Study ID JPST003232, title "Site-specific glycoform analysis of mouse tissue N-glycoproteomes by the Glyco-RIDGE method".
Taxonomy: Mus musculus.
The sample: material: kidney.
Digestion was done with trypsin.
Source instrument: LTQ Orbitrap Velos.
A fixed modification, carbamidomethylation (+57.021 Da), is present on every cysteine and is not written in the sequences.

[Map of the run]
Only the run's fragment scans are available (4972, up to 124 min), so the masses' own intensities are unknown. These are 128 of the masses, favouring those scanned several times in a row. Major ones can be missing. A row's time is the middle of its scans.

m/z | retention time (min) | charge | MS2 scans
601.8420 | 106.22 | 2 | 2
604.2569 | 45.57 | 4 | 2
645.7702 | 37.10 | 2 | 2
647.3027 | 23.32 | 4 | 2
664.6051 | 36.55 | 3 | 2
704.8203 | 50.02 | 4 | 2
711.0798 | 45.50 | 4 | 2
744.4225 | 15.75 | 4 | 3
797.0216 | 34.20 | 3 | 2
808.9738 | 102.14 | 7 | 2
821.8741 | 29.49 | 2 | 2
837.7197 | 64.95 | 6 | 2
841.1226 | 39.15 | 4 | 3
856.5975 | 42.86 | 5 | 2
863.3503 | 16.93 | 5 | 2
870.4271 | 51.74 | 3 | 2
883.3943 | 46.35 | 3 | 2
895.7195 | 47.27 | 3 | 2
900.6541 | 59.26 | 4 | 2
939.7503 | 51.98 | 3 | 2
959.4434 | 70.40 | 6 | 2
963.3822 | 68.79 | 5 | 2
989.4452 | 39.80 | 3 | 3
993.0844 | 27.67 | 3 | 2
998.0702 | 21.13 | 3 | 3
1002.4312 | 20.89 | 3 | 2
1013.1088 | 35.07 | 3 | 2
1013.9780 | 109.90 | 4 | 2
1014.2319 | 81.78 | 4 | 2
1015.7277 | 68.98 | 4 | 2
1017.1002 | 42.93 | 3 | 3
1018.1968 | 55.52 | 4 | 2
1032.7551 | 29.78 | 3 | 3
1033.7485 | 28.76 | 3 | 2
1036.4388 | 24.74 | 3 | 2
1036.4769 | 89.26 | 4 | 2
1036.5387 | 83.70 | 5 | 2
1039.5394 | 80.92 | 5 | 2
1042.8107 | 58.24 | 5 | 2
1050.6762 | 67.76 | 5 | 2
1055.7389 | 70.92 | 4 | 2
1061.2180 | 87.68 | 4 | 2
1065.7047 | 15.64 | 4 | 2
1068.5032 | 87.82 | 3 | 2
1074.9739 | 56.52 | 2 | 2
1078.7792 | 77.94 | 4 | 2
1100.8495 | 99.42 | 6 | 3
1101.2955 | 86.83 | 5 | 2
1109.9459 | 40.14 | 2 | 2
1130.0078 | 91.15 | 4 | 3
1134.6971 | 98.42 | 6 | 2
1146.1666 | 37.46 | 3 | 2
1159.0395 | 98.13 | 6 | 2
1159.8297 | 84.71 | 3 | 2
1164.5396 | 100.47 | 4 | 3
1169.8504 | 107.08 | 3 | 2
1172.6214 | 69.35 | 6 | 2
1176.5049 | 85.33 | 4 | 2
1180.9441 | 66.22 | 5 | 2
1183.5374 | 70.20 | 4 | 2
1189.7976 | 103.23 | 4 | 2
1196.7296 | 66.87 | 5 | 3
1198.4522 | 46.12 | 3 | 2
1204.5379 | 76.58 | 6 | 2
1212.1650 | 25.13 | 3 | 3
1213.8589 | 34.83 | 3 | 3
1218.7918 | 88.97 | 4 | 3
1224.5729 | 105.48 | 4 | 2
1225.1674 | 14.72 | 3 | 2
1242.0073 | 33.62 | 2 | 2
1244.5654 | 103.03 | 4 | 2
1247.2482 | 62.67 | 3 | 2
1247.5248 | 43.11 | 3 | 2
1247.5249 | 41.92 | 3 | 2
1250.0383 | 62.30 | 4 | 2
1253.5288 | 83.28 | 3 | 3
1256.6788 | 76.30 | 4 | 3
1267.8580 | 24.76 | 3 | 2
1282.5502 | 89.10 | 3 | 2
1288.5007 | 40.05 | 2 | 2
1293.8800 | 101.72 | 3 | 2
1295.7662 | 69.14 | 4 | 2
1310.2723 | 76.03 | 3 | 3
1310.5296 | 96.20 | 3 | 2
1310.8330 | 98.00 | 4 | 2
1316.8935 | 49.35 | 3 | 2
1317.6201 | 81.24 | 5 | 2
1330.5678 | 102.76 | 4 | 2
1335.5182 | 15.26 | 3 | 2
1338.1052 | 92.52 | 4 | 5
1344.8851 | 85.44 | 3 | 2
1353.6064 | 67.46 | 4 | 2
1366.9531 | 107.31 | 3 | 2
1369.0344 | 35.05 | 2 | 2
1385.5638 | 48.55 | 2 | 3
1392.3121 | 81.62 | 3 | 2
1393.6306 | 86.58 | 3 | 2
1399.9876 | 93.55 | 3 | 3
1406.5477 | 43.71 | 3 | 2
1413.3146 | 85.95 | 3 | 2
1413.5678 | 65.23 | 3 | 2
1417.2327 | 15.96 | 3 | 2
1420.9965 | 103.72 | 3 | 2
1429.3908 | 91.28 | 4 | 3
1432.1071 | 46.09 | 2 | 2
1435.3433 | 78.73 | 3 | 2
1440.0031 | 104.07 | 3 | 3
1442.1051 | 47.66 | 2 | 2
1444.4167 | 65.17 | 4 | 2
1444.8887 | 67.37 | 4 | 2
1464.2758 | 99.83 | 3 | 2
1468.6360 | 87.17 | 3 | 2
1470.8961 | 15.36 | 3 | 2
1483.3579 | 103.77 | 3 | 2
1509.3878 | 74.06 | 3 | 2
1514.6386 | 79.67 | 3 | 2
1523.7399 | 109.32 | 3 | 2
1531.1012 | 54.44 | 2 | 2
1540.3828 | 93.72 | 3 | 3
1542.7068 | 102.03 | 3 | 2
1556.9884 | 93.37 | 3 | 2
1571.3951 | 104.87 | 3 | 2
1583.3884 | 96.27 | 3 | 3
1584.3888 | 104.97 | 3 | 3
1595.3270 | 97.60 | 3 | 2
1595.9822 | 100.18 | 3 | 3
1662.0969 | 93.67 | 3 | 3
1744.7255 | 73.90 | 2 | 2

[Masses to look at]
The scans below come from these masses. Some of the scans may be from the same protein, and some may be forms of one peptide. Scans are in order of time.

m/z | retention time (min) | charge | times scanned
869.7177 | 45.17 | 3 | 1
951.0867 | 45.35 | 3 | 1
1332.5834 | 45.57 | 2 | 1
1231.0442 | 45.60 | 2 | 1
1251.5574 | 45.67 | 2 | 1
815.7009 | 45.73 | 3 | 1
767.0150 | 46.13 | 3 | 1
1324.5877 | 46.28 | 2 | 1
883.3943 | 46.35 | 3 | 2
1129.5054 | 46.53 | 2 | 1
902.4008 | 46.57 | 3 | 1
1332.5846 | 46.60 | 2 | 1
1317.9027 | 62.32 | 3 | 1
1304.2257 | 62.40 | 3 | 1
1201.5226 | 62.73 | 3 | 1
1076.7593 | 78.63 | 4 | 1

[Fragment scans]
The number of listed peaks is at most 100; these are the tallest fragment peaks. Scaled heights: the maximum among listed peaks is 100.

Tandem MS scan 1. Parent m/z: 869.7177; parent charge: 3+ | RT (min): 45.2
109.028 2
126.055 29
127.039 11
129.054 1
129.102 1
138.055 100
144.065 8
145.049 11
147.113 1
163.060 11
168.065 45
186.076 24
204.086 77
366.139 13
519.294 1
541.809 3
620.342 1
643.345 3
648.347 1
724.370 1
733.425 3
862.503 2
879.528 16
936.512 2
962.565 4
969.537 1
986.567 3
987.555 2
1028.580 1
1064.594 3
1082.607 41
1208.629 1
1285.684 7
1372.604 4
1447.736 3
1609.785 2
Top hit: KLNYTLK carrying about 1728 Da of N-glycan of unsettled composition
Confidence in the match: fairly high
Source protein: Aminopeptidase N (Anpep, P97449)
Annotation: 129.102 (y1-H2O); 138.055 (oxonium HexNAc fragment); 144.065 (oxonium HexNAc fragment); 147.113 (y1); 168.065 (oxonium HexNAc-2H2O); 186.076 (oxonium HexNAc-H2O); 204.086 (oxonium HexNAc); 366.139 (oxonium HexHexNAc); 519.294 (b4); 541.809 (Y1 2+); 620.342 (b5); 643.345 (Y2 2+); 724.370 (Y3 2+); 733.425 (b6); 879.528 (Y0); 1082.607 (Y1); 1285.684 (Y2); 1447.736 (Y3); 1609.785 (Y4)

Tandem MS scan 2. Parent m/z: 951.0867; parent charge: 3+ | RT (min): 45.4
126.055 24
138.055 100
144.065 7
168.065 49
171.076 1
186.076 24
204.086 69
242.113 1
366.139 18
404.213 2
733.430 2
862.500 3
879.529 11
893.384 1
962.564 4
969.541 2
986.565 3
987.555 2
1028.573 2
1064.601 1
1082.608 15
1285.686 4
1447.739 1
Top hit: not identified

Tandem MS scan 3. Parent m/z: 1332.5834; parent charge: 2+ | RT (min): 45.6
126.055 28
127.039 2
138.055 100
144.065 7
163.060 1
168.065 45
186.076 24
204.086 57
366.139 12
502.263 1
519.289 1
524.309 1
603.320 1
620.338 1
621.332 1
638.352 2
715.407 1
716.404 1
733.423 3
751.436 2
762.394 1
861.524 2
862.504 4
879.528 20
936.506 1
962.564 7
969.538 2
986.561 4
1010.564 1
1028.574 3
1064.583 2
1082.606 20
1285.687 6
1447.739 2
Top hit: KLN[Glycan:HexNAc4Hex6]YTLK
Confidence in the match: fairly high
Source protein: Aminopeptidase N (Anpep, P97449)
Annotation: 138.055 (oxonium HexNAc fragment); 144.065 (oxonium HexNAc fragment); 168.065 (oxonium HexNAc-2H2O); 186.076 (oxonium HexNAc-H2O); 204.086 (oxonium HexNAc); 366.139 (oxonium HexHexNAc); 502.263 (b4-NH3); 519.289 (b4); 524.309 (y4); 603.320 (b5-NH3); 620.338 (b5); 621.332 (y5-NH3); 638.352 (y5); 715.407 (b6-H2O); 716.404 (b6-NH3); 733.423 (b6); 751.436 (y6); 879.528 (Y0); 1082.606 (Y1); 1285.687 (Y2); 1447.739 (Y3)

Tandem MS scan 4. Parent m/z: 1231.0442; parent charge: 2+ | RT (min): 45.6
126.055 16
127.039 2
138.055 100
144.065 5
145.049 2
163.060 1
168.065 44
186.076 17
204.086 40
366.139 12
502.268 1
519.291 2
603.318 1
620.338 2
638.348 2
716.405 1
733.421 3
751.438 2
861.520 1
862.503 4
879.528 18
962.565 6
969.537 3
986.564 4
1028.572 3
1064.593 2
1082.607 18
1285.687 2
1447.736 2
Top hit: KLN[Glycan:HexNAc3Hex6]YTLK
Confidence in the match: fairly high
Source protein: Aminopeptidase N (Anpep, P97449)
Annotation: 138.055 (oxonium HexNAc fragment); 144.065 (oxonium HexNAc fragment); 168.065 (oxonium HexNAc-2H2O); 186.076 (oxonium HexNAc-H2O); 204.086 (oxonium HexNAc); 366.139 (oxonium HexHexNAc); 502.268 (b4-NH3); 519.291 (b4); 603.318 (b5-NH3); 620.338 (b5); 638.348 (y5); 733.421 (b6); 751.438 (y6); 879.528 (Y0); 1082.607 (Y1); 1285.687 (Y2); 1447.736 (Y3)

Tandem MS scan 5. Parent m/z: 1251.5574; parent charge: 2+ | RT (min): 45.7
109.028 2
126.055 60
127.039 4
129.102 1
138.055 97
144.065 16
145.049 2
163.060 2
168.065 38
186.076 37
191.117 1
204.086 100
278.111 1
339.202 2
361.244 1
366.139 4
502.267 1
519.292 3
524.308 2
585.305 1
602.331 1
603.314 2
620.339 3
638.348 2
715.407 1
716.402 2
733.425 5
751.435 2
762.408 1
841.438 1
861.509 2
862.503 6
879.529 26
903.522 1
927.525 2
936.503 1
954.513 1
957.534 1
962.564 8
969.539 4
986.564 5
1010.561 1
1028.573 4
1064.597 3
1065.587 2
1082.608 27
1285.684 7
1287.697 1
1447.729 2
Top hit: KLN[Glycan:HexNAc4Hex5]YTLK
Confidence in the match: fairly high
Source protein: Aminopeptidase N (Anpep, P97449)
Annotation: 129.102 (y1-H2O); 138.055 (oxonium HexNAc fragment); 144.065 (oxonium HexNAc fragment); 168.065 (oxonium HexNAc-2H2O); 186.076 (oxonium HexNAc-H2O); 204.086 (oxonium HexNAc); 278.111 (int(NY)); 339.202 (b3-NH3); 361.244 (y3); 366.139 (oxonium HexHexNAc); 502.267 (b4-NH3); 519.292 (b4); 524.308 (y4); 602.331 (b5-H2O); 603.314 (b5-NH3); 620.339 (b5); 638.348 (y5); 715.407 (b6-H2O); 716.402 (b6-NH3); 733.425 (b6); 751.435 (y6); 879.529 (Y0); 1082.608 (Y1); 1285.684 (Y2); 1447.729 (Y3)

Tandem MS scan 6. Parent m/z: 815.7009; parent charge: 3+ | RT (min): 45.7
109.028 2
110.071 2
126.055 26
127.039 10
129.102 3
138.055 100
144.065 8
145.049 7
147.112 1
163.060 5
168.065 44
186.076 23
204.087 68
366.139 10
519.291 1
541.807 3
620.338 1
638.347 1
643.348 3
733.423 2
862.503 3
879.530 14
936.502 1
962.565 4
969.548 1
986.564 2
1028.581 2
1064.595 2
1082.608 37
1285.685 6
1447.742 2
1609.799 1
Top hit: KLNYTLK carrying about 1566 Da of N-glycan of unsettled composition
Confidence in the match: fairly high
Source protein: Aminopeptidase N (Anpep, P97449)
Annotation: 129.102 (y1-H2O); 138.055 (oxonium HexNAc fragment); 144.065 (oxonium HexNAc fragment); 147.112 (y1); 168.065 (oxonium HexNAc-2H2O); 186.076 (oxonium HexNAc-H2O); 204.087 (oxonium HexNAc); 366.139 (oxonium HexHexNAc); 519.291 (b4); 541.807 (Y1 2+); 620.338 (b5); 638.347 (y5); 643.348 (Y2 2+); 733.423 (b6); 879.530 (Y0); 1082.608 (Y1); 1285.685 (Y2); 1447.742 (Y3); 1609.799 (Y4)

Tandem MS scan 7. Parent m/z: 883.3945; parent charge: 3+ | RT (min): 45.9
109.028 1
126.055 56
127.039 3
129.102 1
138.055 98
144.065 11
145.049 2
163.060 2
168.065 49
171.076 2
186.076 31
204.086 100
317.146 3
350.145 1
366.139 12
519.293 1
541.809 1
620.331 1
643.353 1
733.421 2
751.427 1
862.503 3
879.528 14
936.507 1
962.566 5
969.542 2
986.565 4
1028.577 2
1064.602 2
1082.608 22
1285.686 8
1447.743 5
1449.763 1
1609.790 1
Top hit: KLNYTLK, glycosylated (about 1769 Da of glycan, composition uncertain)
Confidence in the match: fairly high
Source protein: Aminopeptidase N (Anpep, P97449)
Annotation: 129.102 (y1-H2O); 138.055 (oxonium HexNAc fragment); 144.065 (oxonium HexNAc fragment); 168.065 (oxonium HexNAc-2H2O); 186.076 (oxonium HexNAc-H2O); 204.086 (oxonium HexNAc); 366.139 (oxonium HexHexNAc); 519.293 (b4); 541.809 (Y1 2+); 620.331 (b5); 643.353 (Y2 2+); 733.421 (b6); 751.427 (y6); 879.528 (Y0); 1082.608 (Y1); 1285.686 (Y2); 1447.743 (Y3); 1609.790 (Y4)

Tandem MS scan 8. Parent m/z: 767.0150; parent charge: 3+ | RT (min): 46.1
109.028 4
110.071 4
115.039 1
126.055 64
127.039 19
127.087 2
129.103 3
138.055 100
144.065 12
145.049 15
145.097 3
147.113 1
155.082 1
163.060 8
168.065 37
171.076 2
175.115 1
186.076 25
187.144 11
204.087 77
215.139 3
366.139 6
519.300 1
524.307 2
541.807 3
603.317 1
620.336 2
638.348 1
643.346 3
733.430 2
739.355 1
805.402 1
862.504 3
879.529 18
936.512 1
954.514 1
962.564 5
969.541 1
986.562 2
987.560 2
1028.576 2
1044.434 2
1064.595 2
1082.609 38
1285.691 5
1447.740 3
Top hit: KLN[Glycan:HexNAc3Hex5]YTLK
Confidence in the match: fairly high
Source protein: Aminopeptidase N (Anpep, P97449)
Annotation: 129.103 (y1-H2O); 138.055 (oxonium HexNAc fragment); 144.065 (oxonium HexNAc fragment); 147.113 (y1); 168.065 (oxonium HexNAc-2H2O); 186.076 (oxonium HexNAc-H2O); 187.144 (int(TL-CO)); 204.087 (oxonium HexNAc); 215.139 (int(TL)); 366.139 (oxonium HexHexNAc); 519.300 (b4); 524.307 (y4); 541.807 (Y1 2+); 603.317 (b5-NH3); 620.336 (b5); 638.348 (y5); 643.346 (Y2 2+); 733.430 (b6); 805.402 (Y4 2+); 879.529 (Y0); 1082.609 (Y1); 1285.691 (Y2); 1447.740 (Y3)

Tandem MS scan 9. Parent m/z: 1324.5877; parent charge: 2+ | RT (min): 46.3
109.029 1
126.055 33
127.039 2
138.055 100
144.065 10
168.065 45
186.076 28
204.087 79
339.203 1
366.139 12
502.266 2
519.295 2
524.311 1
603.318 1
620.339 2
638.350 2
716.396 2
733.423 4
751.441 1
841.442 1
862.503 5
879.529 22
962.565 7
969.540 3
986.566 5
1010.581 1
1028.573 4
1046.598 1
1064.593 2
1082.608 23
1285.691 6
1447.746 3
Top hit: KLNYTLK carrying about 1769 Da of N-glycan of unsettled composition
Confidence in the match: fairly high
Source protein: Aminopeptidase N (Anpep, P97449)
Annotation: 138.055 (oxonium HexNAc fragment); 144.065 (oxonium HexNAc fragment); 168.065 (oxonium HexNAc-2H2O); 186.076 (oxonium HexNAc-H2O); 204.087 (oxonium HexNAc); 339.203 (b3-NH3); 366.139 (oxonium HexHexNAc); 502.266 (b4-NH3); 519.295 (b4); 524.311 (y4); 603.318 (b5-NH3); 620.339 (b5); 638.350 (y5); 716.396 (b6-NH3); 733.423 (b6); 751.441 (y6); 879.529 (Y0); 1082.608 (Y1); 1285.691 (Y2); 1447.746 (Y3)

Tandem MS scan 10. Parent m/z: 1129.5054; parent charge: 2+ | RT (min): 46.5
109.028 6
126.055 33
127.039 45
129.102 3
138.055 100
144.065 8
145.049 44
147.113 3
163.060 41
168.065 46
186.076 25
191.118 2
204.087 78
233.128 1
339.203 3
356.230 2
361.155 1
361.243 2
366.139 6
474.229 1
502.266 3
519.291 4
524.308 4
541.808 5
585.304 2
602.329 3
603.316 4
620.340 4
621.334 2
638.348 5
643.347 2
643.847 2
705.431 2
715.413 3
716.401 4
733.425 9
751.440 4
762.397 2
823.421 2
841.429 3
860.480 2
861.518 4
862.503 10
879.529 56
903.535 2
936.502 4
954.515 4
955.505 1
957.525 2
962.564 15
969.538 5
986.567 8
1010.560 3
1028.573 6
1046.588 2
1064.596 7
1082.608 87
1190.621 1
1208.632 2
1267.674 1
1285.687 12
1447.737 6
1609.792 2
Top hit: KLN[Glycan:HexNAc2Hex6]YTLK
Confidence in the match: fairly high
Source protein: Aminopeptidase N (Anpep, P97449)
Annotation: 129.102 (y1-H2O); 138.055 (oxonium HexNAc fragment); 144.065 (oxonium HexNAc fragment); 147.113 (y1); 168.065 (oxonium HexNAc-2H2O); 186.076 (oxonium HexNAc-H2O); 204.087 (oxonium HexNAc); 339.203 (b3-NH3); 356.230 (b3); 361.243 (y3); 366.139 (oxonium HexHexNAc); 502.266 (b4-NH3); 519.291 (b4); 524.308 (y4); 541.808 (Y1 2+); 602.329 (b5-H2O); 603.316 (b5-NH3); 620.340 (b5); 621.334 (y5-NH3); 638.348 (y5); 643.347 (Y2 2+); 643.847 (Y2 2+ M+1); 705.431 (a6); 715.413 (b6-H2O); 716.401 (b6-NH3); 733.425 (b6); 751.440 (y6); 879.529 (Y0); 1082.608 (Y1); 1285.687 (Y2); 1447.737 (Y3); 1609.792 (Y4)

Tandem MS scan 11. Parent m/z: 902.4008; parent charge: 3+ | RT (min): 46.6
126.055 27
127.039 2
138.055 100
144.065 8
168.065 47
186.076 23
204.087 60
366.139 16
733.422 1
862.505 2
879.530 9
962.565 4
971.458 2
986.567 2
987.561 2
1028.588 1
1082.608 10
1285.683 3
Top hit: no peptide assigned

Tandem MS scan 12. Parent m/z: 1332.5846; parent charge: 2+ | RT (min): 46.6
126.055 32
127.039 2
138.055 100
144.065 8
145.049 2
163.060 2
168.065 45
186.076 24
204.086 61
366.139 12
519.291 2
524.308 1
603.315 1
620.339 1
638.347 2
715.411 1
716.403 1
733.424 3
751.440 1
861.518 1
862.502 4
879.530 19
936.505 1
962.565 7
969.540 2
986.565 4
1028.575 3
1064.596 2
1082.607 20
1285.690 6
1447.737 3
Top hit: KLN[Glycan:HexNAc4Hex6]YTLK
Confidence in the match: fairly high
Source protein: Aminopeptidase N (Anpep, P97449)
Annotation: 138.055 (oxonium HexNAc fragment); 144.065 (oxonium HexNAc fragment); 168.065 (oxonium HexNAc-2H2O); 186.076 (oxonium HexNAc-H2O); 204.086 (oxonium HexNAc); 366.139 (oxonium HexHexNAc); 519.291 (b4); 524.308 (y4); 603.315 (b5-NH3); 620.339 (b5); 638.347 (y5); 715.411 (b6-H2O); 716.403 (b6-NH3); 733.424 (b6); 751.440 (y6); 879.530 (Y0); 1082.607 (Y1); 1285.690 (Y2); 1447.737 (Y3)

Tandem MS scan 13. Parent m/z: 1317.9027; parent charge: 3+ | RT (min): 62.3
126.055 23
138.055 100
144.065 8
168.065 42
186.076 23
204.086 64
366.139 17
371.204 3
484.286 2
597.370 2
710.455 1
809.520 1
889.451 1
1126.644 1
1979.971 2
Top hit: none found

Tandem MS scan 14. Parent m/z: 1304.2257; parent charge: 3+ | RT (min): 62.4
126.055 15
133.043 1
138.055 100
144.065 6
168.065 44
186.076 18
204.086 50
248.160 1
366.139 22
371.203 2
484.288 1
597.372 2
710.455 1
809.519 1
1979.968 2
Top hit: no confident match

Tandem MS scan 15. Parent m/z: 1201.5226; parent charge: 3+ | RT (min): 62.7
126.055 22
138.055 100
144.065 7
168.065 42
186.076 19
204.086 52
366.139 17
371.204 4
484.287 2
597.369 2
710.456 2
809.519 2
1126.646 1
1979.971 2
Top hit: unassigned

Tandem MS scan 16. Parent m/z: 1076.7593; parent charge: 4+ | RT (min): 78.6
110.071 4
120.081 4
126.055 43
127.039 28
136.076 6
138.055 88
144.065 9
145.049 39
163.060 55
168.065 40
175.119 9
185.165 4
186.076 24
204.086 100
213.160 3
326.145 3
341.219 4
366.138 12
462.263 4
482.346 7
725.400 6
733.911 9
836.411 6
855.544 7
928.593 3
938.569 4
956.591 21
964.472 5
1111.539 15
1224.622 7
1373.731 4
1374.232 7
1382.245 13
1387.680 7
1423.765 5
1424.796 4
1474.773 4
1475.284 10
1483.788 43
Top hit: VILRPYLTPNNQGLYIFQGN[Glycan:HexNAc2Hex7]STVR
Confidence in the match: fairly high
Source protein: Aminopeptidase N (Anpep, P97449)
Annotation: 120.081 (immonium F); 136.076 (immonium Y); 138.055 (oxonium HexNAc fragment); 144.065 (oxonium HexNAc fragment); 168.065 (oxonium HexNAc-2H2O); 175.119 (y1); 185.165 (a2); 186.076 (oxonium HexNAc-H2O); 204.086 (oxonium HexNAc); 213.160 (b2); 326.145 (int(PNN)); 366.138 (oxonium HexHexNAc); 462.263 (y4); 482.346 (b4); 725.400 (b13-NH3 2+); 733.911 (b13 2+); 855.544 (b7); 928.593 (a8); 956.591 (b8); 1382.245 (Y0 2+); 1483.788 (Y1 2+)

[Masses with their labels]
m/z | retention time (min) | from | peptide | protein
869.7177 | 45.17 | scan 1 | KLNYTLK plus an N-glycan near 1728 Da; its composition is open | Anpep
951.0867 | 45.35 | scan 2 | not assigned | -
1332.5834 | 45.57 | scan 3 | KLN[Glycan:HexNAc4Hex6]YTLK | Anpep
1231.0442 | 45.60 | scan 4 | KLN[Glycan:HexNAc3Hex6]YTLK | Anpep
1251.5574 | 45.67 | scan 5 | KLN[Glycan:HexNAc4Hex5]YTLK | Anpep
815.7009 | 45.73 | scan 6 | KLNYTLK plus an N-glycan near 1566 Da; its composition is open | Anpep
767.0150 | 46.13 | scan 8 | KLN[Glycan:HexNAc3Hex5]YTLK | Anpep
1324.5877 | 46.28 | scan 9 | KLNYTLK plus an N-glycan near 1769 Da; its composition is open | Anpep
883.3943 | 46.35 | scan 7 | KLNYTLK carrying about 1769 Da of N-glycan of unsettled composition | Anpep
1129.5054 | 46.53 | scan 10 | KLN[Glycan:HexNAc2Hex6]YTLK | Anpep
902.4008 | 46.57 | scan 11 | not assigned | -
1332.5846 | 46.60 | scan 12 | KLN[Glycan:HexNAc4Hex6]YTLK | Anpep
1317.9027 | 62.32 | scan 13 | not assigned | -
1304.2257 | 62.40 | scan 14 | not assigned | -
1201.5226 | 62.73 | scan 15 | not assigned | -
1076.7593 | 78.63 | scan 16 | VILRPYLTPNNQGLYIFQGN[Glycan:HexNAc2Hex7]STVR | Anpep

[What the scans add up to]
- Scans 1, 3, 4, 5, 6, 7, 8, 9, 10, 12 and 16: 2 peptides of Aminopeptidase N (Anpep, P97449). These scans cover residues 87-110 and 126-132 of its 966 residues.